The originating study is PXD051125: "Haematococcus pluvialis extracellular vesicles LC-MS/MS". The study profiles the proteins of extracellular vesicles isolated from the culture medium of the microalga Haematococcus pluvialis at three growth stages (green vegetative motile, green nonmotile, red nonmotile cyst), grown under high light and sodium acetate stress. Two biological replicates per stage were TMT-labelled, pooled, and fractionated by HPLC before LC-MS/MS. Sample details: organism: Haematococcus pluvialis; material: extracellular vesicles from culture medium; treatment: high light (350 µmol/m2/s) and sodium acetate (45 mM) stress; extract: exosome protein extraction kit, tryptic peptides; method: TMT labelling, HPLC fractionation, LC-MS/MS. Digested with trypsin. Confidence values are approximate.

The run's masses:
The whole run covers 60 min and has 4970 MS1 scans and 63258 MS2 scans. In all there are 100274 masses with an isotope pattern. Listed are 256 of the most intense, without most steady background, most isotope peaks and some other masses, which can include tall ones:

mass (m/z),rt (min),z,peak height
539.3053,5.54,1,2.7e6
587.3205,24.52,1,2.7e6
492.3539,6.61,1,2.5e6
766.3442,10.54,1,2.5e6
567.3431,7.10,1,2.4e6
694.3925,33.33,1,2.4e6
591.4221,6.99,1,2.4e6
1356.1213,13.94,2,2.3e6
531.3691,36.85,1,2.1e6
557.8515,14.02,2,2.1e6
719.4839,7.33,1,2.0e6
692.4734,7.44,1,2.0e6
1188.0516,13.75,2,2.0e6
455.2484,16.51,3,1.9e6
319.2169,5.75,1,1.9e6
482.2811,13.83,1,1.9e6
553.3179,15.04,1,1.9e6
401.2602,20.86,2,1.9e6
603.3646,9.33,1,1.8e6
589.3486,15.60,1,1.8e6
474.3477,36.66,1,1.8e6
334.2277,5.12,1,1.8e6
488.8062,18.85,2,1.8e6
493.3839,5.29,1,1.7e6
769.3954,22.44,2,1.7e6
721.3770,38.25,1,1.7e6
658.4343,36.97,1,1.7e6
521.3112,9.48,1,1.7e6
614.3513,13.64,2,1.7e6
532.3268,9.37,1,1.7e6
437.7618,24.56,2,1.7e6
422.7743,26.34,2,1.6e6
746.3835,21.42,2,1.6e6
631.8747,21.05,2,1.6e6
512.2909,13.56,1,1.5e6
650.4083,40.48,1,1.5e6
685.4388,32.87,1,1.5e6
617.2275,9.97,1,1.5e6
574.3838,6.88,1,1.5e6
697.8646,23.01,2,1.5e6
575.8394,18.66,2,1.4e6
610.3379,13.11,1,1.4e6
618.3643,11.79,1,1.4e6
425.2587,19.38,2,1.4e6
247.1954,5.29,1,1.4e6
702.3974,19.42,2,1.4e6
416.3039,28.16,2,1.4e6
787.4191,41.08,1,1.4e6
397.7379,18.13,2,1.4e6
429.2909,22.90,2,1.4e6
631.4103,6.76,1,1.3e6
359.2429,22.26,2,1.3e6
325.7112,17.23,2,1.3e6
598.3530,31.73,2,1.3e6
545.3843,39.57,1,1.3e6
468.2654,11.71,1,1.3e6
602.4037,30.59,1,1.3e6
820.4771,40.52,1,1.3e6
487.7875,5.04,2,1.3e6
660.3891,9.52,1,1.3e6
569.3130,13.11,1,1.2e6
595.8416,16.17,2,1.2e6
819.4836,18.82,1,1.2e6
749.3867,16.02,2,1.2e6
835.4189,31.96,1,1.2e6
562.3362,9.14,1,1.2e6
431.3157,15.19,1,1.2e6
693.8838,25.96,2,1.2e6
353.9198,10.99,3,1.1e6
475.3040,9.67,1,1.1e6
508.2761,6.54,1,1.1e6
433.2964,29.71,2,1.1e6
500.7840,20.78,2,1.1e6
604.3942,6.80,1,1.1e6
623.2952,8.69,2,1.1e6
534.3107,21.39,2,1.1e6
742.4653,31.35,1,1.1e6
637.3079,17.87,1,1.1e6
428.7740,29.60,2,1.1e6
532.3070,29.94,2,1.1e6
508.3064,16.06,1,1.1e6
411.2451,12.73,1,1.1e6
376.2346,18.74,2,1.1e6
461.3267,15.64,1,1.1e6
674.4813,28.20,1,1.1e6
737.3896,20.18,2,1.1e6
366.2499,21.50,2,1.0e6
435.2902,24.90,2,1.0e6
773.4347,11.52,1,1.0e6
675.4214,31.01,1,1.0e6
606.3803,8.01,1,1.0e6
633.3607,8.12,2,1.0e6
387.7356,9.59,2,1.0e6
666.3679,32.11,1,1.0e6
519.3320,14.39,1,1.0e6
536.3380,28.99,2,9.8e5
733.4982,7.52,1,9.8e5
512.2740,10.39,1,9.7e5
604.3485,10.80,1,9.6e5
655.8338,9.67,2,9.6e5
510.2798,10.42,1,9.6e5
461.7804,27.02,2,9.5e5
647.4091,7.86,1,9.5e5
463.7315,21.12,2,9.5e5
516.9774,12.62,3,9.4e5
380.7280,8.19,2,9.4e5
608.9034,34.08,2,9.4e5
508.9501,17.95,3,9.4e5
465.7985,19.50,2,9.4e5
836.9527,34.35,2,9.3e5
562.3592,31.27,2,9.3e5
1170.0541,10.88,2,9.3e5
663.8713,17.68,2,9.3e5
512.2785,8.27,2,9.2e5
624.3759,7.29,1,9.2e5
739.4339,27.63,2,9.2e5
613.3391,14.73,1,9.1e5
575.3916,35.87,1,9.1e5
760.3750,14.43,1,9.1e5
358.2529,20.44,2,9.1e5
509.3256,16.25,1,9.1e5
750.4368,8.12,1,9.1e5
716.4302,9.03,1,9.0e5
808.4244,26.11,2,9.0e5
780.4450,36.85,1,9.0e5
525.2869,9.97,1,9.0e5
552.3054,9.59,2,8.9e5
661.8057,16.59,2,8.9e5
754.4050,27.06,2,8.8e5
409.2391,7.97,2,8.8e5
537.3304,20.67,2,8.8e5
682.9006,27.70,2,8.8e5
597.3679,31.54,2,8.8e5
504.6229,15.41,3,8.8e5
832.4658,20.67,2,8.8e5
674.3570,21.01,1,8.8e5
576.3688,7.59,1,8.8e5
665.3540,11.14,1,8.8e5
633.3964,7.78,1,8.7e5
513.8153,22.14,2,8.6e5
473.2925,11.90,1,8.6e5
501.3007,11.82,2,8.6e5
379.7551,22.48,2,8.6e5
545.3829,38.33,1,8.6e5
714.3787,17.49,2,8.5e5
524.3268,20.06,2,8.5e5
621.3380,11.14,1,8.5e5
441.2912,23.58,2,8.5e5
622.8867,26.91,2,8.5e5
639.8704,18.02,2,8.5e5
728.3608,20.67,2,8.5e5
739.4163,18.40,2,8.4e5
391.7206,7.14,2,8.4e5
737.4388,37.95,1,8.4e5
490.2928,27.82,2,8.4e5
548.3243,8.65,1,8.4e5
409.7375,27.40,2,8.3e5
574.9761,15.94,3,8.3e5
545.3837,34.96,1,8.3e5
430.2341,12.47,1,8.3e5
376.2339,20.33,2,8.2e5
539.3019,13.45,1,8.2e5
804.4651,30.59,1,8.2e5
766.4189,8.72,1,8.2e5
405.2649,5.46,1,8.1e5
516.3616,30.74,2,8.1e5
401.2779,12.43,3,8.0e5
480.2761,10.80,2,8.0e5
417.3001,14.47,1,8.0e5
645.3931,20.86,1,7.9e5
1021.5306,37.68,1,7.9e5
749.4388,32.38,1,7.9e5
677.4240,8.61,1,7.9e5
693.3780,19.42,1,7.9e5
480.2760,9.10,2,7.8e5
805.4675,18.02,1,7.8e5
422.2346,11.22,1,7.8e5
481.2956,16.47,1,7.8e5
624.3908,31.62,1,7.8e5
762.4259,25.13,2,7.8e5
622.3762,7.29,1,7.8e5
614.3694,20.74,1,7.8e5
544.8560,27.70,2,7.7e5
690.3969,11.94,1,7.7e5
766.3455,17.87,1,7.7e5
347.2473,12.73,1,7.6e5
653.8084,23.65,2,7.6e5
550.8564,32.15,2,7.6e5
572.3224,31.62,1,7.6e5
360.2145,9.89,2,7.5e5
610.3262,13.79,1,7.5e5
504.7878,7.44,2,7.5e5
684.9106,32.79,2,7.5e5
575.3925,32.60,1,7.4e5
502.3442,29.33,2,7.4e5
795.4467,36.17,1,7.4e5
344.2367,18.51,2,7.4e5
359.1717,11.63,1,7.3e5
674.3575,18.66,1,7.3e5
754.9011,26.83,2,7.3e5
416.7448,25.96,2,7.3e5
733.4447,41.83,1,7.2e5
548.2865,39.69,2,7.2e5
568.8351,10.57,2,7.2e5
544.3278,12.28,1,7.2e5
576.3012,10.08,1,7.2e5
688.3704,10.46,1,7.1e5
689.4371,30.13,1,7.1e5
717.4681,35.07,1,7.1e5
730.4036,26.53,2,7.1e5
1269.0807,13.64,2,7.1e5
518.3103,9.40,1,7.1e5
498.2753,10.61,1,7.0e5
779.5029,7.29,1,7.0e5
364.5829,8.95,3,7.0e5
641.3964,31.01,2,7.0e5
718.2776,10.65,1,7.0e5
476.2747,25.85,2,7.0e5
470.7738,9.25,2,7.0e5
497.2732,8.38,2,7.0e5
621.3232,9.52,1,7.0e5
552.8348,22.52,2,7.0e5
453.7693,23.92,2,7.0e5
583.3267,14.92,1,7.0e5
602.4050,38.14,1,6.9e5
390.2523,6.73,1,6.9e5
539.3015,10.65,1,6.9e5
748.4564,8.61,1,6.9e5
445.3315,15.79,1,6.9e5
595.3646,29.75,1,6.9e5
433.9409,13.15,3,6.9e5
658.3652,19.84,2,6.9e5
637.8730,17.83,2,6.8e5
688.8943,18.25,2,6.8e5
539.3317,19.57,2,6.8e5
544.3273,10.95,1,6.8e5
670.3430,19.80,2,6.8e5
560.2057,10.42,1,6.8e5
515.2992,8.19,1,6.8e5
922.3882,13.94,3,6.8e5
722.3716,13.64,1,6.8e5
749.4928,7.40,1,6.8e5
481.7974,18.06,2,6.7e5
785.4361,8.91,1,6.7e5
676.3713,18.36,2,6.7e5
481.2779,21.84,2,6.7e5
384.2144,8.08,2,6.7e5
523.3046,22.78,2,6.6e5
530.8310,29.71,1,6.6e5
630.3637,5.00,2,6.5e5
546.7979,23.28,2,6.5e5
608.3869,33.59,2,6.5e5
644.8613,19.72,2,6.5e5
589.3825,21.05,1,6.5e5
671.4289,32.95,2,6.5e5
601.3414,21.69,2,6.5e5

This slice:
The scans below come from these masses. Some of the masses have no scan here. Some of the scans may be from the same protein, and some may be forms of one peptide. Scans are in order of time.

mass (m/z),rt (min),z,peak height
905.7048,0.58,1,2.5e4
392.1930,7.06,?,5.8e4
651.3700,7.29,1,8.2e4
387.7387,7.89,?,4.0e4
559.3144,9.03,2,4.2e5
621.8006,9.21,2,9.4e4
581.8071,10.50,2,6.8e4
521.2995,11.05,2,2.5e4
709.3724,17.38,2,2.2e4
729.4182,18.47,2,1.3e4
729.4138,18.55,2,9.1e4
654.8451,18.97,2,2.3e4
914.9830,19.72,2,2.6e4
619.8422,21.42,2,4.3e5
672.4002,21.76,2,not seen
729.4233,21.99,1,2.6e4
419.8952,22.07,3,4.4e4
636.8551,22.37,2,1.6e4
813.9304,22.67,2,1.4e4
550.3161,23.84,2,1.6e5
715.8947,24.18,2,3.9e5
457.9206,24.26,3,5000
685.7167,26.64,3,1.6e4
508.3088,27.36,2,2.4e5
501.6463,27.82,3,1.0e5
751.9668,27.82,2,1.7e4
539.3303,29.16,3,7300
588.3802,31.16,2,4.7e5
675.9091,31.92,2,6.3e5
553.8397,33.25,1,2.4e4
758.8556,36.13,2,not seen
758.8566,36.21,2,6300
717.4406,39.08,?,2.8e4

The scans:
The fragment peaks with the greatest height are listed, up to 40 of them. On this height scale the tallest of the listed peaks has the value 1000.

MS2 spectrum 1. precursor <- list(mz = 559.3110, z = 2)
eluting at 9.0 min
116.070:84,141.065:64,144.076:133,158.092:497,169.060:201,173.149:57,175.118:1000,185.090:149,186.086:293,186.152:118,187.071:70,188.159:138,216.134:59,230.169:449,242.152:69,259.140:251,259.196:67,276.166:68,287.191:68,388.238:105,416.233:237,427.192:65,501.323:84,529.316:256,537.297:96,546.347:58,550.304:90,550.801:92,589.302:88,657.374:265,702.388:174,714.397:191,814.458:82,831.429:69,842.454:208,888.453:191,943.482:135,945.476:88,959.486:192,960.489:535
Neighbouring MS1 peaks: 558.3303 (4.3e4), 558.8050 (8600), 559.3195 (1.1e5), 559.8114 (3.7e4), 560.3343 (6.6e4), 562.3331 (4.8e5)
Peaks accounted for: {"y(1) +R": 175.118, "y(2) +T": 276.166, "y(5) +QGQ": 589.302, "y(6) +I": 702.388, "y(7) +E": 831.429, "b(1) +[TMT6plex]-G": 287.191, "b(2) +E": 416.233, "b(3) +I": 529.316, "b(4) +Q": 657.374, "b(5) +G": 714.397, "b(6) +Q": 842.454, "y(1)-NH3": 158.092, "y(2)-NH3": 259.140, "a(1)": 259.196, "a(2)": 388.238, "a(3)": 501.323, "a(6)": 814.458, "parent-H2O++": 550.304, "parent-NH3++": 550.801, "QG internal": 186.086, "tag ion": 230.169}
Peptide call: [TMT6plex]-GEIQGQTR
Confidence in the match: 99%

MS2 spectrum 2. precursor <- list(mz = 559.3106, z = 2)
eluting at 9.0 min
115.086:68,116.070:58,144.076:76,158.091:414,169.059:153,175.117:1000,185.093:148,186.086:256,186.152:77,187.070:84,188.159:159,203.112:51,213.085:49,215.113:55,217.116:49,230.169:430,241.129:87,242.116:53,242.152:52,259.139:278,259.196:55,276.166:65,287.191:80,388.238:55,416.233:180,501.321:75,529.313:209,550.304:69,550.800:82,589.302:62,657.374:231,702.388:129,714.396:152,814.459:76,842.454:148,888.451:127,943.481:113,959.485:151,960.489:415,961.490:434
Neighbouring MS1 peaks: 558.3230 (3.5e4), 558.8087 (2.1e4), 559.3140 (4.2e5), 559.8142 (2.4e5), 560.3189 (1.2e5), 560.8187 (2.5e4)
Same precursor as scan 1 and at about the same time. Shared peaks include that scan's b(3), b(4), b(5), b(6), y(1), y(2), y(5) and y(6).
Peaks accounted for: {"y(1) +R": 175.117, "y(2) +T": 276.166, "y(5) +QGQ": 589.302, "y(6) +I": 702.388, "b(1) +[TMT6plex]-G": 287.191, "b(2) +E": 416.233, "b(3) +I": 529.313, "b(4) +Q": 657.374, "b(5) +G": 714.396, "b(6) +Q": 842.454, "y(1)-NH3": 158.091, "y(2)-NH3": 259.139, "a(1)": 259.196, "a(2)": 388.238, "a(3)": 501.321, "a(6)": 814.459, "parent-H2O++": 550.304, "parent-NH3++": 550.800, "QG internal": 186.086, "tag ion": 230.169}
Peptide call: [TMT6plex]-GEIQGQTR
Confidence in the match: 99%

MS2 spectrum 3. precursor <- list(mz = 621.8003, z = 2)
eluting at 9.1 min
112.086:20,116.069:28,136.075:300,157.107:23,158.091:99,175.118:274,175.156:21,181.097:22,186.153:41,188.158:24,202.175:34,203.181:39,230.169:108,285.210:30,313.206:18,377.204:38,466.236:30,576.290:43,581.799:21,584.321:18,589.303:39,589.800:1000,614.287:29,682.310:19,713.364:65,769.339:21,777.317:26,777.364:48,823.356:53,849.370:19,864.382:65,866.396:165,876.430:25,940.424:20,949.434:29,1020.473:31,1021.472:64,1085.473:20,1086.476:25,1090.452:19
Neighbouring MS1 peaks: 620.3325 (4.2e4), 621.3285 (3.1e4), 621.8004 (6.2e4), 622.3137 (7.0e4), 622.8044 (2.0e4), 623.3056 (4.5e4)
Peaks accounted for: {"y(1) +R": 175.118, "y(3) +YQ": 466.236, "y(5) +SE": 682.310, "y(6) +S": 769.339, "y(7) +P": 866.396, "b(1) +[TMT6plex]-M[Oxidation]": 377.204, "b(5)": 777.364, "b(6) +Y": 940.424, "y(1)-H2O": 157.107, "y(1)-NH3": 158.091, "y(7)-NH3": 849.370, "b(4)-CH4SO": 584.321, "b(5)-CH4SO": 713.364, "b(6)-CH4SO": 876.430, "parent-CH4SO++": 589.800, "immonium R-NH3": 112.086, "immonium Y": 136.075, "tag ion": 230.169}
Peptide call: [TMT6plex]-M[Oxidation]PSSEYQR
Confidence in the match: 99%

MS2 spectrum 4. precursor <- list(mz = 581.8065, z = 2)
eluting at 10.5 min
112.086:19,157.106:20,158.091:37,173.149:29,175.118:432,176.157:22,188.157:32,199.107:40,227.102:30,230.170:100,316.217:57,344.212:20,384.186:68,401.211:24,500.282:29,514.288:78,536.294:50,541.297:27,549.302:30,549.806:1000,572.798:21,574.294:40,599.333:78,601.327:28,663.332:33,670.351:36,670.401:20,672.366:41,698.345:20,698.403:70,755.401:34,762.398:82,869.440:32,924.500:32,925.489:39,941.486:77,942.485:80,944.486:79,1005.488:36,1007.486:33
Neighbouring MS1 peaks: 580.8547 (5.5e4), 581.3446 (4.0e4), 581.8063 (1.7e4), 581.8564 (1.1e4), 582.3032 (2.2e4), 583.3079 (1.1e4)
Peaks accounted for: {"y(1) +R": 175.118, "y(3) +PE": 401.211, "y(4) +V": 500.282, "y(5) +T": 601.327, "y(6) +A": 672.366, "b(1) +[TMT6plex]-N": 344.212, "b(4) +M[Oxidation]AT": 663.332, "b(5) +V": 762.398, "y(1)-H2O": 157.106, "y(1)-NH3": 158.091, "y(3)-NH3": 384.186, "y(7)-CH4SO": 755.401, "b(4)-CH4SO": 599.333, "b(5)-CH4SO": 698.403, "b(7)-CH4SO": 924.500, "a(1)": 316.217, "parent-CH4SO++": 549.806, "parent-H2O++": 572.798, "immonium R-NH3": 112.086, "tag ion": 230.170}
Peptide call: [TMT6plex]-NM[Oxidation]ATVPER
Confidence in the match: 99%

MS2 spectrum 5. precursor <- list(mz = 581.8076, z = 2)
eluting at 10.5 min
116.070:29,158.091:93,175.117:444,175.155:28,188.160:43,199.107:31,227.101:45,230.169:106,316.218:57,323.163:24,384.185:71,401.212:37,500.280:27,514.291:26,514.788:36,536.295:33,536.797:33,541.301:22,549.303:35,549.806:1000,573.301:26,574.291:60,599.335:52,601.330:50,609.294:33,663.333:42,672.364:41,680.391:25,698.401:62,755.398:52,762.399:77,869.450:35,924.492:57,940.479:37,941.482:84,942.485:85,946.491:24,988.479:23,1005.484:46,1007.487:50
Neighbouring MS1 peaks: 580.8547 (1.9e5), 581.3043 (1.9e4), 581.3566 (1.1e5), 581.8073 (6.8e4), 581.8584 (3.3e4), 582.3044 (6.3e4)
The same precursor as scan 4 and at about the same time. The peaks in common include scan 4's b(4), b(5), y(1), y(3), y(4), y(5) and y(6).
Peaks accounted for: {"y(1) +R": 175.117, "y(3) +PE": 401.212, "y(4) +V": 500.280, "y(5) +T": 601.330, "y(6) +A": 672.364, "b(4)": 663.333, "b(5) +V": 762.399, "b(7) +PE": 988.479, "y(1)-NH3": 158.091, "y(3)-NH3": 384.185, "y(7)-CH4SO": 755.398, "b(4)-CH4SO": 599.335, "b(5)-CH4SO": 698.401, "b(7)-CH4SO": 924.492, "a(1)": 316.218, "parent-CH4SO++": 549.806, "parent-NH3++": 573.301, "tag ion": 230.169}
Peptide call: [TMT6plex]-NM[Oxidation]ATVPER
Confidence in the match: 99%

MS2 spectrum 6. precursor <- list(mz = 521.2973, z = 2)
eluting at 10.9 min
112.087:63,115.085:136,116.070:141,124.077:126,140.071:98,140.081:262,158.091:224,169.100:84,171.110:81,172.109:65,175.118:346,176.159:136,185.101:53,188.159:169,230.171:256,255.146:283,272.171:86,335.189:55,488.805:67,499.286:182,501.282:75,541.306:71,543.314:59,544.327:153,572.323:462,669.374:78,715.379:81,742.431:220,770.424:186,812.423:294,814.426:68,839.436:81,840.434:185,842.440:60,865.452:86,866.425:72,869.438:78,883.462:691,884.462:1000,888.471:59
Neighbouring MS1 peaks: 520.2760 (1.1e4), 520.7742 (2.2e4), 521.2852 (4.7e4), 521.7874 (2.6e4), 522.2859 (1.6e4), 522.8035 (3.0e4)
Peaks accounted for: {"y(1) +R": 175.118, "y(2) +P": 272.171, "y(5) +APT": 541.306, "y(7) +SS": 715.379, "b(3) +[TMT6plex]-PSS": 501.282, "b(4) +A": 572.323, "b(5) +P": 669.374, "b(6) +T": 770.424, "y(1)-NH3": 158.091, "y(2)-NH3": 255.146, "a(4)": 544.327, "a(6)": 742.431, "immonium R-NH3": 112.087, "tag ion": 230.171}
Peptide call: [TMT6plex]-PSSAPTPR
Confidence in the match: 99%

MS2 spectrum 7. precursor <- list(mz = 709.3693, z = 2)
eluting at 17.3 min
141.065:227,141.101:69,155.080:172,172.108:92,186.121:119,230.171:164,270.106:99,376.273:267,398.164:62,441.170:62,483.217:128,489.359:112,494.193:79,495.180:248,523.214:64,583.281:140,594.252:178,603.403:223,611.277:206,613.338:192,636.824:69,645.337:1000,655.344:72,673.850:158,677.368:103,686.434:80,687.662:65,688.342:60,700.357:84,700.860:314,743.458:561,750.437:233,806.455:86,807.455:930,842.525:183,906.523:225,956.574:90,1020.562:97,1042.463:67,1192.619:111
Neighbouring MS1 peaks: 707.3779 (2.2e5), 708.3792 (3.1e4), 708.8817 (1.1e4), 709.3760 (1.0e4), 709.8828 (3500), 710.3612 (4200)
Peaks accounted for: {"y(1) +K[TMT6plex]": 376.273, "y(2) +I": 489.359, "y(3) +N": 603.403, "y(4) +M[Oxidation]": 750.437, "y(5) +G": 807.455, "y(6) +V": 906.523, "y(7) +N": 1020.562, "y(9) +GD": 1192.619, "y(10)++ +P": 645.337, "y(11)++ +G": 673.850, "b(5)": 398.164, "b(7) +NV": 611.277, "b(11)": 1042.463, "y(4)-CH4SO": 686.434, "y(5)-CH4SO": 743.458, "y(6)-CH4SO": 842.525, "y(7)-CH4SO": 956.574, "y(10)-CH4SO++": 613.338, "y(10)-NH3++": 636.824, "b(6)-H2O": 494.193, "b(6)-NH3": 495.180, "b(7)-NH3": 594.252, "a(7)": 583.281, "parent-CH4SO++": 677.368, "parent-H2O++": 700.357, "parent-NH3++": 700.860, "GP internal": 155.080, "PGD internal": 270.106, "PGDNV internal": 483.217, "tag ion": 230.171}
Peptide call: AGPGDNVGM[Oxidation]NIK[TMT6plex]
Confidence in the match: 99%

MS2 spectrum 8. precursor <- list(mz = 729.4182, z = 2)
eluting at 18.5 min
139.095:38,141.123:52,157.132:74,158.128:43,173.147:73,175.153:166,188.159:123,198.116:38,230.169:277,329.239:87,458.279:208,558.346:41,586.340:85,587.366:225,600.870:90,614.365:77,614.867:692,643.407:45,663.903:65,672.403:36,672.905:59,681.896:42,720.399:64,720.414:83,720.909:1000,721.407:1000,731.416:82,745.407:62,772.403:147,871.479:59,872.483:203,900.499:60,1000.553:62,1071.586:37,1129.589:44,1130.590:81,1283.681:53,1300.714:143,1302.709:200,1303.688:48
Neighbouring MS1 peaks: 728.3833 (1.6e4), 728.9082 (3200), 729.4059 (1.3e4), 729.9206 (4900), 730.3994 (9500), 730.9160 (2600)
Peaks accounted for: {"y(3) +K[TMT6plex]PN": 587.366, "y(7)": 1000.553, "y(8) +E": 1129.589, "b(1) +[TMT6plex]-V": 329.239, "b(2) +E": 458.279, "b(3) +Q": 586.340, "b(5) +GE": 772.403, "b(6) +V": 871.479, "b(7)++ +K[TMT6plex]": 614.867, "a(3)": 558.346, "parent-H2O++": 720.414, "parent-NH3++": 720.909, "tag ion": 230.169, "parent-NH3++ isotope": 721.407}
Peptide call: [TMT6plex]-VEQGEVK[TMT6plex]PN
Confidence in the match: 98%

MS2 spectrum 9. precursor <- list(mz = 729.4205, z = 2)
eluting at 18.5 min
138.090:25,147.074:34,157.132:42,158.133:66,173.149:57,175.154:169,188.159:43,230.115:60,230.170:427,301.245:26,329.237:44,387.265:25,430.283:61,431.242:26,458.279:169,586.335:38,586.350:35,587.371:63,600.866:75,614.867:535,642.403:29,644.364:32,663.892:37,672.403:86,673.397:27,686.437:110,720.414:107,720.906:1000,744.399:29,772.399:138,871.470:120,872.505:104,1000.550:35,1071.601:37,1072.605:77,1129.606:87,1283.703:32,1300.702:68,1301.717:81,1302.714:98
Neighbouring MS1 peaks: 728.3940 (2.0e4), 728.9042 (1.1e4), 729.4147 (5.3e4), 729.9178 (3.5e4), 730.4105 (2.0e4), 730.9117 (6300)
The same precursor as scan 8 and at about the same time. The peaks in common include that scan's b(2), b(3), b(5), b(6), b(7)++, y(3), y(7) and y(8).
Peaks accounted for: {"y(2) +PN": 230.115, "y(3) +K[TMT6plex]": 587.371, "y(4) +V": 686.437, "y(6) +GE": 872.505, "y(7) +Q": 1000.550, "y(8) +E": 1129.606, "b(1) +[TMT6plex]-V": 329.237, "b(2) +E": 458.279, "b(3) +Q": 586.335, "b(5) +GE": 772.399, "b(6) +V": 871.470, "b(7)++ +K[TMT6plex]": 614.867, "a(1)": 301.245, "a(2)": 430.283, "parent-H2O++": 720.414, "parent-NH3++": 720.906, "tag ion": 230.170}
Peptide call: [TMT6plex]-VEQGEVK[TMT6plex]PN
Confidence in the match: 99%

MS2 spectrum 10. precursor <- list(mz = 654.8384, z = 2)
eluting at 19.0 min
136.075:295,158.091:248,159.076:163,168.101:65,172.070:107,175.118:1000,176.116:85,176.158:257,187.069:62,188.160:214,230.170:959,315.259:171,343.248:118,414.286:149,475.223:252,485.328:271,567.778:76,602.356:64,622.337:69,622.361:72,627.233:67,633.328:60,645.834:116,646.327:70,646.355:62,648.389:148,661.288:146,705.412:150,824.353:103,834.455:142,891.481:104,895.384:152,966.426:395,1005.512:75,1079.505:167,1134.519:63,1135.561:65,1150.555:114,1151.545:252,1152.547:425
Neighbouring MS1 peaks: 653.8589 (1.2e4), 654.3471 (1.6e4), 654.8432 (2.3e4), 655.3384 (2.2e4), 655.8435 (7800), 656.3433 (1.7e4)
Peaks accounted for: {"y(1) +R": 175.118, "y(4) +GNE": 475.223, "y(6) +GE": 661.288, "y(7) +Y": 824.353, "y(8) +A": 895.384, "y(9) +A": 966.426, "b(1) +[TMT6plex]-I": 343.248, "b(2) +A": 414.286, "b(3) +A": 485.328, "b(4) +Y": 648.389, "b(5) +G": 705.412, "b(6) +E": 834.455, "b(7) +G": 891.481, "b(8) +N": 1005.512, "y(1)-NH3": 158.091, "a(1)": 315.259, "parent-H2O++": 645.834, "parent-NH3++": 646.327, "GE-CO internal": 159.076, "GN internal": 172.070, "GE internal": 187.069, "immonium Y": 136.075, "tag ion": 230.170}
Peptide call: [TMT6plex]-IAAYGEGNER
Confidence in the match: 99%

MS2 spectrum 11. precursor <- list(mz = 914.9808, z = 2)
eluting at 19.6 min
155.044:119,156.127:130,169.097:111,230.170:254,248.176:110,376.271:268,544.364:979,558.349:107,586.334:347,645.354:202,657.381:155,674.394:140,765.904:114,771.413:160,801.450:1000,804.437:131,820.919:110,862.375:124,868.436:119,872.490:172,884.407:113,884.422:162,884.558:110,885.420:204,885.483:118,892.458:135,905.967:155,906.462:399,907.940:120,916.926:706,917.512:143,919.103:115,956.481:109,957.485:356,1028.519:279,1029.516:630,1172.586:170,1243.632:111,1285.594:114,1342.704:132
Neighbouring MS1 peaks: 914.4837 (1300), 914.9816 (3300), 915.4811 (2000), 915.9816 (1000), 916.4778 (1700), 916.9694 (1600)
Peaks accounted for: {"y(1) +K[TMT6plex]": 376.271, "y(3) +PA": 544.364, "y(5) +PC[Carbamidomethyl]": 801.450, "y(6) +A": 872.490, "y(9) +NGE": 1172.586, "y(10) +A": 1243.632, "y(11) +V": 1342.704, "b(4)": 586.334, "b(5) +A": 657.381, "b(6) +N": 771.413, "b(8) +GE": 957.485, "b(9) +A": 1028.519, "b(11) +PC[Carbamidomethyl]": 1285.594, "parent-H2O++": 905.967, "parent-NH3++": 906.462, "AP internal": 169.097, "tag ion": 230.170}
Peptide call: [TMT6plex]-EGAVANGEAPC[Carbamidomethyl]PAK[TMT6plex]
Confidence in the match: 99%

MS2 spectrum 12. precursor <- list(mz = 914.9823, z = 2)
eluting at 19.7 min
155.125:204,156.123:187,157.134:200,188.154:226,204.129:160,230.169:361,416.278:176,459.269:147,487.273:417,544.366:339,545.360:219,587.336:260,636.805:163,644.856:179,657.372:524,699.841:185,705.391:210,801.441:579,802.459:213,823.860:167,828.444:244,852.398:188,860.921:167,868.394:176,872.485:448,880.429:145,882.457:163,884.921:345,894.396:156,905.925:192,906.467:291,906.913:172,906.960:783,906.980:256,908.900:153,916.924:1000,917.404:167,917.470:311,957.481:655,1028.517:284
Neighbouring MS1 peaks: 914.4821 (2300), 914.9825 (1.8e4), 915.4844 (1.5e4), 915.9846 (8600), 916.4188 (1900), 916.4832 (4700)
The same precursor as scan 11 and at about the same time. The peaks in common include that scan's b(5), b(8), b(9), y(3), y(5) and y(6).
Peaks accounted for: {"y(3) +PAK[TMT6plex]": 544.366, "y(5) +PC[Carbamidomethyl]": 801.441, "y(6) +A": 872.485, "b(3) +[TMT6plex]-EGA": 487.273, "b(5) +VA": 657.372, "b(7) +NG": 828.444, "b(8) +E": 957.481, "b(9) +A": 1028.517, "a(3)": 459.269, "parent-NH3++": 906.467, "tag ion": 230.169}
Peptide call: [TMT6plex]-EGAVANGEAPC[Carbamidomethyl]PAK[TMT6plex]
Confidence in the match: 90%

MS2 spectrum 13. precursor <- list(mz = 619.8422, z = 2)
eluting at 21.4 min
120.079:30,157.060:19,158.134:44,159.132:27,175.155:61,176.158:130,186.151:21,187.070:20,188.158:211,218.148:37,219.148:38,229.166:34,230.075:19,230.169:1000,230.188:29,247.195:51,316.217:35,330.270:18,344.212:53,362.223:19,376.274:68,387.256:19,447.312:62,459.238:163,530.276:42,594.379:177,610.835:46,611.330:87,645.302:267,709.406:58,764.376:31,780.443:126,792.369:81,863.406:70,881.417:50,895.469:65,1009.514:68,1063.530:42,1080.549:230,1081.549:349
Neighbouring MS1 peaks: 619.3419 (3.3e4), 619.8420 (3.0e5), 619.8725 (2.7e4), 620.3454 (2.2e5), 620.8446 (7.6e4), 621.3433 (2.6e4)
Peaks accounted for: {"y(1) +K[TMT6plex]": 376.274, "y(2) +A": 447.312, "y(3) +F": 594.379, "y(4) +D": 709.406, "y(5) +A": 780.443, "y(6) +D": 895.469, "b(1) +[TMT6plex]-N": 344.212, "b(2) +D": 459.238, "b(3) +A": 530.276, "b(4) +D": 645.302, "b(5) +F": 792.369, "b(6) +A": 863.406, "a(1)": 316.217, "a(5)": 764.376, "parent-H2O++": 610.835, "parent-NH3++": 611.330, "immonium F": 120.079, "tag ion": 230.169}
Peptide call: [TMT6plex]-NDADFAK[TMT6plex]
Confidence in the match: 99%

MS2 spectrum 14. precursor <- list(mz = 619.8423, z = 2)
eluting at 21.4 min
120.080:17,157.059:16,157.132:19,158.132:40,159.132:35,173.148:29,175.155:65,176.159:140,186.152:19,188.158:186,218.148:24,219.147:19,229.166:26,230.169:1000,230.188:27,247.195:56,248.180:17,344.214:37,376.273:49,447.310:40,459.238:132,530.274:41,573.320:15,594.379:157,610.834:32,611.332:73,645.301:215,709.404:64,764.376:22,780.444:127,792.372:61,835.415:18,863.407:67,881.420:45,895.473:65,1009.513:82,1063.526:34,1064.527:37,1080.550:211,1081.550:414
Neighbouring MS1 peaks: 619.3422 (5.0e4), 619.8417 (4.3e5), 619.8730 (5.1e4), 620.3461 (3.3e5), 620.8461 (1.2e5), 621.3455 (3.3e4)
The same precursor as scan 13 and at about the same time. The peaks in common include scan 13's b(5), b(6), y(1), y(2), y(3), y(4), y(5) and y(6).
Peaks accounted for: {"y(1) +K[TMT6plex]": 376.273, "y(2) +A": 447.310, "y(3) +F": 594.379, "y(4) +D": 709.404, "y(5) +A": 780.444, "y(6) +D": 895.473, "b(1) +[TMT6plex]-N": 344.214, "b(2) +D": 459.238, "b(3) +A": 530.274, "b(4) +D": 645.301, "b(5) +F": 792.372, "b(6) +A": 863.407, "a(5)": 764.376, "a(6)": 835.415, "parent-H2O++": 610.834, "parent-NH3++": 611.332, "immonium F": 120.080, "tag ion": 230.169}
Peptide call: [TMT6plex]-NDADFAK[TMT6plex]
Confidence in the match: 99%

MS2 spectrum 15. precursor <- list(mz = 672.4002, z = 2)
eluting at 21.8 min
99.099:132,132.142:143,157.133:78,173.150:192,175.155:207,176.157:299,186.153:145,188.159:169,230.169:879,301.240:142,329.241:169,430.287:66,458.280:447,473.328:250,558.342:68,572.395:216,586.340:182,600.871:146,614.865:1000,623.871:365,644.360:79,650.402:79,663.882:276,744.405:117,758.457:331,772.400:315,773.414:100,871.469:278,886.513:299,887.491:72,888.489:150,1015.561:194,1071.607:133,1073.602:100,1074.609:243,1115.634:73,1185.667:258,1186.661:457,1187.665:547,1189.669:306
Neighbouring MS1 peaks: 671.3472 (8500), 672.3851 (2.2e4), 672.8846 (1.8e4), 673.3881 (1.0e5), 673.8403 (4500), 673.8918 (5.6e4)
Against scan 8, this peptide measures about 114.04 Da lighter. Recurring here: that scan's b(1), b(2), b(3), b(5), b(6) and b(7)++. Moved by the same mass: scan 8's y(3) to 473.328 (y(2) here), y(7) to 886.513 (y(6) here), y(8) to 1015.561 (y(7) here).
Peaks accounted for: {"y(2) +K[TMT6plex]P": 473.328, "y(3) +V": 572.395, "y(5) +GE": 758.457, "y(6) +Q": 886.513, "y(7) +E": 1015.561, "b(1) +[TMT6plex]-V": 329.241, "b(2) +E": 458.280, "b(3) +Q": 586.340, "b(5) +GE": 772.400, "b(6) +V": 871.469, "b(7)++ +K[TMT6plex]": 614.865, "a(1)": 301.240, "a(2)": 430.287, "a(3)": 558.342, "a(5)": 744.405, "parent-NH3++": 663.882, "tag ion": 230.169}
Peptide call: [TMT6plex]-VEQGEVK[TMT6plex]P
Confidence in the match: 99%

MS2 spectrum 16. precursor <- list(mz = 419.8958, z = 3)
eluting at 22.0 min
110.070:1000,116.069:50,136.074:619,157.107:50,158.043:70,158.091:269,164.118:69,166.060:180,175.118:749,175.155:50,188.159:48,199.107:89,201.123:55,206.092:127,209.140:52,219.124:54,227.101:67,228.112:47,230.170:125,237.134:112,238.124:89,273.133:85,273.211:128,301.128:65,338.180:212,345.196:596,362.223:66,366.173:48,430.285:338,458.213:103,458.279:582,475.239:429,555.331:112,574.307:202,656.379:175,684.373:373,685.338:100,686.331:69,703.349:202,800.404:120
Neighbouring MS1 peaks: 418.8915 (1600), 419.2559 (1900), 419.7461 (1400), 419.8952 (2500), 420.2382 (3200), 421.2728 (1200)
Peaks accounted for: {"y(1) +R": 175.118, "y(2) +Y": 338.180, "y(3) +H": 475.239, "y(3)++": 238.124, "y(4) +V": 574.307, "y(5) +E": 703.349, "y(6) +P": 800.404, "b(1) +[TMT6plex]-D": 345.196, "b(2) +I": 458.279, "b(3) +P": 555.331, "b(4) +E": 684.373, "y(1)-H2O": 157.107, "y(1)-NH3": 158.091, "y(3)-NH3": 458.213, "y(5)-H2O": 685.338, "a(2)": 430.285, "a(4)": 656.379, "PE-CO internal": 199.107, "VH-CO internal": 209.140, "PE internal": 227.101, "VH internal": 237.134, "HY-CO internal": 273.133, "HY internal": 301.128, "EVH internal": 366.173, "immonium H": 110.070, "immonium Y": 136.074, "tag ion": 230.170}
Peptide call: [TMT6plex]-DIPEVHYR
Confidence in the match: 99%

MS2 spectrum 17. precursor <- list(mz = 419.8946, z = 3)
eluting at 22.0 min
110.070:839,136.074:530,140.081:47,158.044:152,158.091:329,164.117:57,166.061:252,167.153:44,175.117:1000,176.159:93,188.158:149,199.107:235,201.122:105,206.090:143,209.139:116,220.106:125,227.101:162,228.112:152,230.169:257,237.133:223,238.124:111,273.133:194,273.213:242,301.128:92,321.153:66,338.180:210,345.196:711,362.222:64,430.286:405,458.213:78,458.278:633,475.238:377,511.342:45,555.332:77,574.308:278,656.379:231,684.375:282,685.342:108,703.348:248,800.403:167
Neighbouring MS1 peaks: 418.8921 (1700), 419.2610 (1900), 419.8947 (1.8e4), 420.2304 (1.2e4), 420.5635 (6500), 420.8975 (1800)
The same precursor as scan 16 and at about the same time. Recurring here: that scan's b(4), y(1), y(2), y(3), y(3)++, y(4), y(5) and y(6).
Peaks accounted for: {"y(1) +R": 175.117, "y(2) +Y": 338.180, "y(3) +H": 475.238, "y(3)++": 238.124, "y(4) +V": 574.308, "y(5) +E": 703.348, "y(6) +P": 800.403, "b(1) +[TMT6plex]-D": 345.196, "b(2) +I": 458.278, "b(3) +P": 555.332, "b(4) +E": 684.375, "y(1)-NH3": 158.091, "y(2)-NH3": 321.153, "y(3)-NH3": 458.213, "y(5)-H2O": 685.342, "a(2)": 430.286, "a(4)": 656.379, "PE-CO internal": 199.107, "VH-CO internal": 209.139, "PE internal": 227.101, "VH internal": 237.133, "HY-CO internal": 273.133, "HY internal": 301.128, "immonium H": 110.070, "immonium Y": 136.074, "tag ion": 230.169}
Peptide call: [TMT6plex]-DIPEVHYR
Confidence in the match: 99%

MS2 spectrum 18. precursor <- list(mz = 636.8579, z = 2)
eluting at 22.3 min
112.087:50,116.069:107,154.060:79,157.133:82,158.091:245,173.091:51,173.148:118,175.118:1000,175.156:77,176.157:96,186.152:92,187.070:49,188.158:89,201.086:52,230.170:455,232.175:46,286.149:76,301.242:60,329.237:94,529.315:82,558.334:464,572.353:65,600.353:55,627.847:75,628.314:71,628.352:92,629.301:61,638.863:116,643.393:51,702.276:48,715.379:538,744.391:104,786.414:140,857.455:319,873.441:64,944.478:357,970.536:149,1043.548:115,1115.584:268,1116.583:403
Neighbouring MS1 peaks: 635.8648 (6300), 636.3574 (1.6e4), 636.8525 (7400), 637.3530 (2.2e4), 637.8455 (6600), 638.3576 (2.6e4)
Peaks accounted for: {"y(1) +R": 175.118, "y(5)": 558.334, "y(7) +AD": 744.391, "y(8) +E": 873.441, "y(9) +A": 944.478, "b(1) +[TMT6plex]-V": 329.237, "b(3) +AE": 529.315, "b(4) +A": 600.353, "b(5) +D": 715.379, "b(6) +A": 786.414, "b(7) +A": 857.455, "b(8) +L": 970.536, "y(1)-NH3": 158.091, "y(2)-NH3": 286.149, "a(1)": 301.242, "parent-H2O++": 627.847, "parent-NH3++": 628.352, "AE-CO internal": 173.091, "AD internal": 187.070, "AE internal": 201.086, "immonium R-NH3": 112.087, "tag ion": 230.170}
Peptide call: [TMT6plex]-VAEADAALQR
Confidence in the match: 99%

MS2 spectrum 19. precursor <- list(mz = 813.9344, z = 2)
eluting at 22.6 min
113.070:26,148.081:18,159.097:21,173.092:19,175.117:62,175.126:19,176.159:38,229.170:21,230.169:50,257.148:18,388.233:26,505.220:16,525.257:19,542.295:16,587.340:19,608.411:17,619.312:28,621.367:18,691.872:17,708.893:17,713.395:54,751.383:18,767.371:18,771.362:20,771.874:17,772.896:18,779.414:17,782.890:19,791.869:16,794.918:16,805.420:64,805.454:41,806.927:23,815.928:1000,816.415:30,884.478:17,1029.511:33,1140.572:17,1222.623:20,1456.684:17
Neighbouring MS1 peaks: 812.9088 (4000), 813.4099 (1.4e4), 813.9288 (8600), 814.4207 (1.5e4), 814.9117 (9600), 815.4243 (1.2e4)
Peaks accounted for: {"y(1) +R": 175.117, "y(10)": 1029.511, "b(2) +[TMT6plex]-SA": 388.233, "b(5) +PLD": 713.395, "b(9)": 1140.572, "y(12)-NH3": 1222.623, "parent-NH3++": 805.420, "tag ion": 230.169}
Peptide call: [TMT6plex]-SAPLDNSPEAVAAR
Confidence in the match: 90%

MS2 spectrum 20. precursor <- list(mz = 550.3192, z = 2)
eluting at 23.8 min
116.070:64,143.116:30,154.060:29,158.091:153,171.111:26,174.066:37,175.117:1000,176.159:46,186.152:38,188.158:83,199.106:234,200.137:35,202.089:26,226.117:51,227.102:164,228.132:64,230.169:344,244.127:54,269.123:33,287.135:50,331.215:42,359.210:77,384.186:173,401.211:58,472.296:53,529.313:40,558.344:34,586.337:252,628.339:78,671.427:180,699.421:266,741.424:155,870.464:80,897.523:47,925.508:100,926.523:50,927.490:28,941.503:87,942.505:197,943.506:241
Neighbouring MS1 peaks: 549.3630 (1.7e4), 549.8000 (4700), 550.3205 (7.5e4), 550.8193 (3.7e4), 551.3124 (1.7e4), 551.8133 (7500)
Peaks accounted for: {"y(1) +R": 175.117, "y(3) +PE": 401.211, "y(6) +GGI": 628.339, "y(7) +L": 741.424, "b(1) +[TMT6plex]-E": 359.210, "b(2) +L": 472.296, "b(3) +G": 529.313, "b(4) +G": 586.337, "b(5) +I": 699.421, "b(7) +PE": 925.508, "y(1)-NH3": 158.091, "y(2)-NH3": 287.135, "y(3)-NH3": 384.186, "a(1)": 331.215, "a(4)": 558.344, "a(5)": 671.427, "a(7)": 897.523, "LG-CO internal": 143.116, "LG internal": 171.111, "PE-CO internal": 199.106, "PE internal": 227.102, "LGG internal": 228.132, "tag ion": 230.169}
Peptide call: [TMT6plex]-ELGGIPER
Confidence in the match: 99%

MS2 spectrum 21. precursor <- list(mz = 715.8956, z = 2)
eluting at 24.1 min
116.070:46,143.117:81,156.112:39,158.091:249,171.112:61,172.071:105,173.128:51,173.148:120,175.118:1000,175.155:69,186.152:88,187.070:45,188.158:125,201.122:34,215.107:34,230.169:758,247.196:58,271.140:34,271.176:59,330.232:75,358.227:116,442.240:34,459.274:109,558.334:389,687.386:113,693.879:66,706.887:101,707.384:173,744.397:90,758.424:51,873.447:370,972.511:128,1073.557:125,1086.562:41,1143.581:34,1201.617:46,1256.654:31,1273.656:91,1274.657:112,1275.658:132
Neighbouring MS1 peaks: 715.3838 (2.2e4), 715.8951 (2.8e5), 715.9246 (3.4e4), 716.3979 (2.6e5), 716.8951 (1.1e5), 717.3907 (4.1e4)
Peaks accounted for: {"y(1) +R": 175.118, "y(7)": 744.397, "y(10) +TVE": 1073.557, "b(1) +[TMT6plex]-Q": 358.227, "b(2) +T": 459.274, "b(3) +V": 558.334, "b(4) +E": 687.386, "b(5) +A": 758.424, "b(6) +D": 873.447, "b(7) +V": 972.511, "b(8) +N": 1086.562, "b(9) +G": 1143.581, "b(10) +L": 1256.654, "y(1)-NH3": 158.091, "y(2)-NH3": 271.176, "y(4)-NH3": 442.240, "a(1)": 330.232, "parent-H2O++": 706.887, "parent-NH3++": 707.384, "GL-CO internal": 143.117, "GL internal": 171.112, "NG internal": 172.071, "TV-CO internal": 173.128, "AD internal": 187.070, "TV internal": 201.122, "VNG internal": 271.140, "tag ion": 230.169}
Peptide call: [TMT6plex]-QTVEADVNGLR
Confidence in the match: 99%

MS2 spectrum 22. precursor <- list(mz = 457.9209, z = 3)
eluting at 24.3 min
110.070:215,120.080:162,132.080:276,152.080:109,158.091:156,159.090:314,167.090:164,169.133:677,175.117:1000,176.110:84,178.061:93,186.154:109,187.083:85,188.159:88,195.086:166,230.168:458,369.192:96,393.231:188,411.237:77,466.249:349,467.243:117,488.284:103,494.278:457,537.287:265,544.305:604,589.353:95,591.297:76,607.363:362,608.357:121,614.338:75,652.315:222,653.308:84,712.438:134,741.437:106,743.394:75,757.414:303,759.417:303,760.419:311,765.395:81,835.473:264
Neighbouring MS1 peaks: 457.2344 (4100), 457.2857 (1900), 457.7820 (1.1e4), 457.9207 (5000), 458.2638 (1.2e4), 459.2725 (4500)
Peaks accounted for: {"y(1) +R": 175.117, "y(3) +GH": 369.192, "y(4) +P": 466.249, "y(5) +A": 537.287, "y(6) +D": 652.315, "y(7) +I": 765.395, "b(1) +[TMT6plex]-Y": 393.231, "b(2) +T": 494.278, "b(3) +I": 607.363, "b(5) +ID": 835.473, "y(1)-NH3": 158.091, "b(3)-H2O": 589.353, "GH-CO internal": 167.090, "GH internal": 195.086, "immonium H": 110.070, "tag ion": 230.168}
Peptide call: [TMT6plex]-YTIIDAPGHR
Confidence in the match: 99%

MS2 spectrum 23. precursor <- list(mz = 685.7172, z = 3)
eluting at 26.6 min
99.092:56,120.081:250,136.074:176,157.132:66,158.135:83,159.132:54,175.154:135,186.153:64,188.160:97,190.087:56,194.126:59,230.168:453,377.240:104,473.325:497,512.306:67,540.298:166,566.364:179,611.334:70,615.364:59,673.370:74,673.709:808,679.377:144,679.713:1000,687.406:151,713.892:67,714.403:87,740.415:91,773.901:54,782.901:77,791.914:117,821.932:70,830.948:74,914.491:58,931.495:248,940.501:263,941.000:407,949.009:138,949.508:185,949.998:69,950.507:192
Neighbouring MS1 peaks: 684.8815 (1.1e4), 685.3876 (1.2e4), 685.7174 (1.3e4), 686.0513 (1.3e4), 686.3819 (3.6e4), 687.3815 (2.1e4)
Peaks accounted for: {"b(5)": 673.370, "b(12)++": 713.892, "b(17)++": 940.501, "y(9)-H2O": 950.507, "b(17)-H2O++": 931.495, "parent-H2O+++": 679.377, "parent-NH3+++": 679.713, "tag ion": 230.168, "b(17)++ isotope": 941.000}
Peptide call: [TMT6plex]-TSSPARASVRPSSAPTPR picked at isotope +1
Confidence in the match: 35%
Lower-ranked matches: other (65%)

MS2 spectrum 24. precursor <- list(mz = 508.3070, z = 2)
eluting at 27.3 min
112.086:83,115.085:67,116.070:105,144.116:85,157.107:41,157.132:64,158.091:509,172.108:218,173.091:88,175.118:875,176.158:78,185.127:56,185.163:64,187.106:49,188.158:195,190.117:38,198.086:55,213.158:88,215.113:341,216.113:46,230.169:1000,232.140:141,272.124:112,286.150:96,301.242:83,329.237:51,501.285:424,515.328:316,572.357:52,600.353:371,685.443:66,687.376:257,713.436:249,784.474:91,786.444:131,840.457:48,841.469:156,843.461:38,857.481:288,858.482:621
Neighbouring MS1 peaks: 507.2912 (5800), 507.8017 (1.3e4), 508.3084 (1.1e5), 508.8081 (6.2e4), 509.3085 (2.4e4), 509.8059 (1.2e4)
Peaks accounted for: {"y(1) +R": 175.118, "y(2) +G": 232.140, "y(5) +VLA": 515.328, "y(7) +GD": 687.376, "b(1) +[TMT6plex]-V": 329.237, "b(3) +GD": 501.285, "b(4) +V": 600.353, "b(5) +L": 713.436, "b(6) +A": 784.474, "y(1)-H2O": 157.107, "y(1)-NH3": 158.091, "y(2)-NH3": 215.113, "y(3)-NH3": 286.150, "a(1)": 301.242, "a(4)": 572.357, "a(5)": 685.443, "LA-CO internal": 157.132, "LA internal": 185.127, "VL-CO internal": 185.163, "VL internal": 213.158, "GDV internal": 272.124, "immonium R-NH3": 112.086, "tag ion": 230.169, "y(2)-NH3 isotope": 216.113}
Peptide call: [TMT6plex]-VGDVLAGR
Confidence in the match: 99%

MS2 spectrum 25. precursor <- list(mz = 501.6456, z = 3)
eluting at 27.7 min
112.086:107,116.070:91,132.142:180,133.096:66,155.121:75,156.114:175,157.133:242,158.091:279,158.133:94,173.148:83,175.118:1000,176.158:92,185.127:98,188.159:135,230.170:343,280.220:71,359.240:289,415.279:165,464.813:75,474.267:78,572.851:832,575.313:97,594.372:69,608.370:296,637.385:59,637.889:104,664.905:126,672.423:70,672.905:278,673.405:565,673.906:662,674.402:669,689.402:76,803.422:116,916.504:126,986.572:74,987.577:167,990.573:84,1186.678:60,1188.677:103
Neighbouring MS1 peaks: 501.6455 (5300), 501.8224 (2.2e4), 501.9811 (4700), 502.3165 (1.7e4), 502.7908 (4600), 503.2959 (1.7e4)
Peaks accounted for: {"y(1) +R": 175.118, "y(3) +AI": 359.240, "y(4) +D": 474.267, "y(5) +T": 575.313, "y(7) +EV": 803.422, "y(8) +L": 916.504, "b(3)++ +[TMT6plex]-K[TMT6plex]LE": 415.279, "b(4)++ +V": 464.813, "b(6)++ +TD": 572.851, "b(7)++ +A": 608.370, "b(8)++ +I": 664.905, "y(1)-NH3": 158.091, "AI-CO internal": 157.133, "AI internal": 185.127, "immonium R-NH3": 112.086, "tag ion": 230.170}
Peptide call: [TMT6plex]-K[TMT6plex]LEVTDAIR
Confidence in the match: 99%

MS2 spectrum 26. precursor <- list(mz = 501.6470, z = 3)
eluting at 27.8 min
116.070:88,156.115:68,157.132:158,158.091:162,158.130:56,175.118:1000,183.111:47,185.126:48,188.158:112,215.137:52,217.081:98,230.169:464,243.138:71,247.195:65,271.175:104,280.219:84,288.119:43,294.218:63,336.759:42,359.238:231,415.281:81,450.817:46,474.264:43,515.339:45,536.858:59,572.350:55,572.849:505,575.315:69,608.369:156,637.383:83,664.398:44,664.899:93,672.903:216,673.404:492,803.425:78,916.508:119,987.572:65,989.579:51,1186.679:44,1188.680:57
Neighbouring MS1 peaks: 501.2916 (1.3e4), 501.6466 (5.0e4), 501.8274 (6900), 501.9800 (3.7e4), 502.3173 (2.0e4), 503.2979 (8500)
The same precursor as scan 25 and at about the same time. Shared peaks include that scan's b(6)++, b(7)++, y(1), y(3), y(4), y(5), y(7) and y(8).
Peaks accounted for: {"y(1) +R": 175.118, "y(3) +AI": 359.238, "y(4) +D": 474.264, "y(5) +T": 575.315, "y(7) +EV": 803.425, "y(8) +L": 916.508, "b(1)++ +[TMT6plex]-K[TMT6plex]": 294.218, "b(3)++ +LE": 415.281, "b(5)++ +VT": 515.339, "b(6)++ +D": 572.849, "b(7)++ +A": 608.369, "y(1)-NH3": 158.091, "y(2)-NH3": 271.175, "TD internal": 217.081, "TDA internal": 288.119, "tag ion": 230.169}
Peptide call: [TMT6plex]-K[TMT6plex]LEVTDAIR
Confidence in the match: 99%

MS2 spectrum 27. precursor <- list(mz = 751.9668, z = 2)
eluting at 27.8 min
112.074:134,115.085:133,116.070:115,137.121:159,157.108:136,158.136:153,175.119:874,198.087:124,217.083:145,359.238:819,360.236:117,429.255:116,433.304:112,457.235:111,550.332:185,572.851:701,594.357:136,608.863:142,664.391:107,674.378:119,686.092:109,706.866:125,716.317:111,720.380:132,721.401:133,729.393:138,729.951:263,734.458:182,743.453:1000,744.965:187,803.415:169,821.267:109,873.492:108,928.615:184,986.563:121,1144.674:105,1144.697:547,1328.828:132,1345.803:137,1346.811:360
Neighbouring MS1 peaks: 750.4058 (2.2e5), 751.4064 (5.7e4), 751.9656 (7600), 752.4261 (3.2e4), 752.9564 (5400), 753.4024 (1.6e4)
The same neutral mass as scan 26, in a different charge state and at about the same time. Shared peaks include that scan's b(6)++, y(1), y(3) and y(7).
Peaks accounted for: {"y(1) +R": 175.119, "y(3) +AI": 359.238, "y(6) +VTD": 674.378, "y(7) +E": 803.415, "b(4)": 928.615, "b(6) +TD": 1144.697, "b(6)++": 572.851, "b(8) +AI": 1328.828, "y(1)-H2O": 157.108, "y(4)-NH3": 457.235, "parent-NH3++": 743.453, "TD internal": 217.083}
Peptide call: [TMT6plex]-K[TMT6plex]LEVTDAIR
Confidence in the match: 95%

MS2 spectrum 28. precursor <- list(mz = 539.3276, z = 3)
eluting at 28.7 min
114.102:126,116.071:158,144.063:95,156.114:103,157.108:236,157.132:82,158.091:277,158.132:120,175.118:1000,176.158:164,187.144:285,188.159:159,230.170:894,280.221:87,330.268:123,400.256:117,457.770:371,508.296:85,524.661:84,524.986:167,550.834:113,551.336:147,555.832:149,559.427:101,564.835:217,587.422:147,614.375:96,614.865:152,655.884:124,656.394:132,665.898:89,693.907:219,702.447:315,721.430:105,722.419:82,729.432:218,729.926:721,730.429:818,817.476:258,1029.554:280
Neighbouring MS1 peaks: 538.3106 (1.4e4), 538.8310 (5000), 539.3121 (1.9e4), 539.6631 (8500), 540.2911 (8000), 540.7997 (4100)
Peaks accounted for: {"y(1) +R": 175.118, "y(6)": 702.447, "y(7) +D": 817.476, "y(9) +PD": 1029.554, "b(1) +[TMT6plex]-K[TMT6plex]": 587.422, "b(3)++ +PD": 400.256, "b(4)++ +D": 457.770, "b(5)++ +T": 508.296, "b(6)++ +L": 564.835, "b(7)++ +V": 614.375, "b(9)++ +TL": 721.430, "y(1)-H2O": 157.108, "y(1)-NH3": 158.091, "b(6)-H2O++": 555.832, "b(8)-H2O++": 655.884, "a(1)": 559.427, "tag ion": 230.170}
Peptide call: [TMT6plex]-K[TMT6plex]PDDTLVTLR
Confidence in the match: 99%

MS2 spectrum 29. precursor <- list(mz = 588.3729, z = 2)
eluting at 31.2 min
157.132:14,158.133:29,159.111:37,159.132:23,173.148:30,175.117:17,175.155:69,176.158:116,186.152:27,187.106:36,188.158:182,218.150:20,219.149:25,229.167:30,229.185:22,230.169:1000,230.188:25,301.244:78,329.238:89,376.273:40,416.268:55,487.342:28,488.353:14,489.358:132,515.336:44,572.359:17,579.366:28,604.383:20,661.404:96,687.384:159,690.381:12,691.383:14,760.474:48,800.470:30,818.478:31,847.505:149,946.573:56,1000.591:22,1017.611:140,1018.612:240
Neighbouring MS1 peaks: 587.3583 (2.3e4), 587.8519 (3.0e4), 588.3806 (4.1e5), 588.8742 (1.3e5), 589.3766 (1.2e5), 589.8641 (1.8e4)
Peaks accounted for: {"y(1) +K[TMT6plex]": 376.273, "y(2) +L": 489.358, "y(3) +D": 604.383, "y(4) +G": 661.404, "y(5) +V": 760.474, "y(6) +S": 847.505, "b(1) +[TMT6plex]-V": 329.238, "b(2) +S": 416.268, "b(3) +V": 515.336, "b(4) +G": 572.359, "b(5) +D": 687.384, "b(6) +L": 800.470, "a(1)": 301.244, "a(3)": 487.342, "parent-H2O++": 579.366, "tag ion": 230.169}
Peptide call: [TMT6plex]-VSVGDLK[TMT6plex]
Confidence in the match: 90%

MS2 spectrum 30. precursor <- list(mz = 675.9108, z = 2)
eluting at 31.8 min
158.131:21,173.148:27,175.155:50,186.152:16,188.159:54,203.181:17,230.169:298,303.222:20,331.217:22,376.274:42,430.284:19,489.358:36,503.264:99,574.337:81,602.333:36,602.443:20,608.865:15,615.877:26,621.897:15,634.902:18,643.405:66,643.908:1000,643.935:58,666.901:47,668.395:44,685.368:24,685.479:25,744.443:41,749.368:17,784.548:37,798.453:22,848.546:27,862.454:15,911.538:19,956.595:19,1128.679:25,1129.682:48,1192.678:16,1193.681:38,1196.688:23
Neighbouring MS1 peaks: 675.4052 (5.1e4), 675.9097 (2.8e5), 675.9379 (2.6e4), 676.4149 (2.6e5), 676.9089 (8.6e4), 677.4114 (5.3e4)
Peaks accounted for: {"y(1) +K[TMT6plex]": 376.274, "y(2) +L": 489.358, "y(3) +I": 602.443, "y(5) +VM[Oxidation]": 848.546, "b(1) +[TMT6plex]-T": 331.217, "b(3) +GD": 503.264, "b(4) +V": 602.333, "b(5) +M[Oxidation]": 749.368, "b(6) +I": 862.454, "y(4)-CH4SO": 685.479, "y(5)-CH4SO": 784.548, "y(7)-CH4SO": 956.595, "b(5)-CH4SO": 685.368, "b(6)-CH4SO": 798.453, "b(7)-CH4SO": 911.538, "a(1)": 303.222, "a(4)": 574.337, "parent-CH4SO++": 643.908, "parent-H2O++": 666.901, "tag ion": 230.169}
Peptide call: [TMT6plex]-TGDVM[Oxidation]ILK[TMT6plex]
Confidence in the match: 90%

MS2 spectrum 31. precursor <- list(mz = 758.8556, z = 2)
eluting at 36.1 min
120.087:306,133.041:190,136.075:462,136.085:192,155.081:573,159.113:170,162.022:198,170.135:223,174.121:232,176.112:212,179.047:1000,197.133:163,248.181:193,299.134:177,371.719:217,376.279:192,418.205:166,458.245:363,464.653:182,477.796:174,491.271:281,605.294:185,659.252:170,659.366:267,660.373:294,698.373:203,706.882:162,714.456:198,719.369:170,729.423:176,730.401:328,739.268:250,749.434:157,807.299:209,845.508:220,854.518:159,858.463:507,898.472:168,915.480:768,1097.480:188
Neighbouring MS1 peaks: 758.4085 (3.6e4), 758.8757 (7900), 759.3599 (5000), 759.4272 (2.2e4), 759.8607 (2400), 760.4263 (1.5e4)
Peaks accounted for: {"y(1) +C[Carbamidomethyl]": 179.047, "y(5)": 659.252, "b(3) +[TMT6plex]-GGF": 491.271, "b(5) +PA": 659.366, "b(6) +A": 730.401, "b(7) +Q": 858.463, "b(8) +G": 915.480, "immonium C(cam)": 133.041, "immonium Y": 136.075}
Peptide call: [TMT6plex]-GGFPAAQGPYYC[Carbamidomethyl]
Confidence in the match: 85%
Lower-ranked matches: other (15%)

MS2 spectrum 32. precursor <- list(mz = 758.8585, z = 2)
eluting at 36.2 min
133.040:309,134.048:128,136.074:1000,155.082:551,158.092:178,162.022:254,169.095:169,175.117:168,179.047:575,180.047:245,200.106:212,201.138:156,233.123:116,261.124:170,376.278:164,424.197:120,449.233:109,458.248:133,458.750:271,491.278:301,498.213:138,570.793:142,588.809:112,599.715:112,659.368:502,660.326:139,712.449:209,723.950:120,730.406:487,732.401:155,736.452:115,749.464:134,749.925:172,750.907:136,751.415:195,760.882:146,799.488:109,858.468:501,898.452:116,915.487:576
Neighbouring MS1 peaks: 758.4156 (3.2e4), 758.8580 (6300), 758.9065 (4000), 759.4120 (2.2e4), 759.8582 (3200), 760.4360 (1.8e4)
The same precursor as scan 31 and at about the same time. Shared peaks include scan 31's b(3), b(5), b(6), b(7), b(8) and y(1).
Peaks accounted for: {"y(1) +C[Carbamidomethyl]": 179.047, "b(3) +[TMT6plex]-GGF": 491.278, "b(5) +PA": 659.368, "b(6) +A": 730.406, "b(7) +Q": 858.468, "b(8) +G": 915.487, "b(8)-NH3": 898.452, "GP internal": 155.082, "PA internal": 169.095, "PY internal": 261.124, "immonium Y": 136.074}
Peptide call: [TMT6plex]-GGFPAAQGPYYC[Carbamidomethyl]
Confidence in the match: 99%

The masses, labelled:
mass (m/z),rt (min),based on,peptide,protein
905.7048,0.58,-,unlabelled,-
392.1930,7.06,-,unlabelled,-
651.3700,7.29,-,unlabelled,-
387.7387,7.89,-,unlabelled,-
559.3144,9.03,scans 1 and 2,[TMT6plex]-GEIQGQTR,"Elongation factor Tu, chloroplastic (A0A699ZX35)"
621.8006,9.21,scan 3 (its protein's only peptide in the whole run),[TMT6plex]-M[Oxidation]PSSEYQR,DNA sliding clamp PCNA (A0A6A0A0I9) (rests on one peptide)
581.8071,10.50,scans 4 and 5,[TMT6plex]-NM[Oxidation]ATVPER,"Elongation factor Tu, chloroplastic (A0A699ZX35)"
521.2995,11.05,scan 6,[TMT6plex]-PSSAPTPR,Anaphase promoting complex (APC) subunit 2 (A0A699YJ12)
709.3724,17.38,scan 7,AGPGDNVGM[Oxidation]NIK[TMT6plex],"Elongation factor Tu, chloroplastic (A0A699ZX35)"
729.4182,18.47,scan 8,[TMT6plex]-VEQGEVK[TMT6plex]PN,"Elongation factor Tu, chloroplastic (A0A699ZX35)"
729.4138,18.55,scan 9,[TMT6plex]-VEQGEVK[TMT6plex]PN,"Elongation factor Tu, chloroplastic (A0A699ZX35)"
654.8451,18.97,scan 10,[TMT6plex]-IAAYGEGNER,Glutamine synthetase (A0A699YRG3)
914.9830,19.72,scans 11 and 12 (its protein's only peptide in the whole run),[TMT6plex]-EGAVANGEAPC[Carbamidomethyl]PAK[TMT6plex],CobW C-terminal domain-containing protein (A0A699YUU5) (rests on one peptide)
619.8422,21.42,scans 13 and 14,[TMT6plex]-NDADFAK[TMT6plex],Phosphoglycerate kinase (A0A699YYV6)
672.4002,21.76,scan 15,[TMT6plex]-VEQGEVK[TMT6plex]P,"Elongation factor Tu, chloroplastic (A0A699ZX35)"
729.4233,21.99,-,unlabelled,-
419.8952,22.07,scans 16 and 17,[TMT6plex]-DIPEVHYR,Glutamine synthetase (A0A699YRG3)
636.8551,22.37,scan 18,[TMT6plex]-VAEADAALQR,Nuclear pre-mRNA splicing factor and U1 snRNP component (A0A6A0A8H6)
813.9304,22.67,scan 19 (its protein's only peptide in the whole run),[TMT6plex]-SAPLDNSPEAVAAR,Uncharacterized protein (A0A699ZTS7) (rests on one peptide)
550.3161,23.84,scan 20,[TMT6plex]-ELGGIPER,"Elongation factor Tu, chloroplastic (A0A699ZX35)"
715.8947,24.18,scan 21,[TMT6plex]-QTVEADVNGLR,"KRT16 of Homo sapiens (or a close relative), a contaminant"
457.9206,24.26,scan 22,[TMT6plex]-YTIIDAPGHR,"Elongation factor Tu, chloroplastic (A0A699ZX35)"
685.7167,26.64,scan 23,[TMT6plex]-TSSPARASVRPSSAPTPR picked at isotope +1 (only a guess),"Anaphase promoting complex (APC) subunit 2 (A0A699YJ12), if the peptide is right"
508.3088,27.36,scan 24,[TMT6plex]-VGDVLAGR,"Elongation factor Tu, chloroplastic (A0A699ZX35)"
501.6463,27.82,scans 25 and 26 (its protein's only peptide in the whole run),[TMT6plex]-K[TMT6plex]LEVTDAIR,Ribosom_S30AE_C domain-containing protein (A0A699YJD5) (rests on one peptide)
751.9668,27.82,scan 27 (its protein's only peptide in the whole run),[TMT6plex]-K[TMT6plex]LEVTDAIR,Ribosom_S30AE_C domain-containing protein (A0A699YJD5) (rests on one peptide)
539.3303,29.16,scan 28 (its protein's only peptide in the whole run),[TMT6plex]-K[TMT6plex]PDDTLVTLR,WD_REPEATS_REGION domain-containing protein (A0A6A0A964) (rests on one peptide)
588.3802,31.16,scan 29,[TMT6plex]-VSVGDLK[TMT6plex],Phosphoglycerate kinase (A0A699YYV6)
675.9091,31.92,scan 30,[TMT6plex]-TGDVM[Oxidation]ILK[TMT6plex],"Elongation factor Tu, chloroplastic (A0A699ZX35)"
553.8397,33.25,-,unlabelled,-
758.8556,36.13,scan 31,[TMT6plex]-GGFPAAQGPYYC[Carbamidomethyl],Glutamine synthetase (A0A699YRG3)
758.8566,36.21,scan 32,[TMT6plex]-GGFPAAQGPYYC[Carbamidomethyl],Glutamine synthetase (A0A699YRG3)
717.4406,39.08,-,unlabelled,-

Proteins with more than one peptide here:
- Scans 1, 2, 4, 5, 7, 8, 9, 15, 20, 22, 24 and 30: 9 peptides of Elongation factor Tu, chloroplastic (HaLaN_21923, A0A699ZX35, Haematococcus lacustris). These scans cover residues 42-49, 99-108, 146-153, 257-264, 283-299, 331-342 and 352-359 of its 474 residues.
- Scans 10, 16, 17, 31 and 32: 3 peptides of Glutamine synthetase (HaLaN_07426, A0A699YRG3, Haematococcus lacustris). These scans cover residues 295-306, 317-324 and 419-428 of its 492 residues.
- Scans 13, 14 and 29: 2 peptides of Phosphoglycerate kinase (HaLaN_10850, A0A699YYV6, Haematococcus lacustris). These scans cover residues 62-68 and 192-198 of its 465 residues.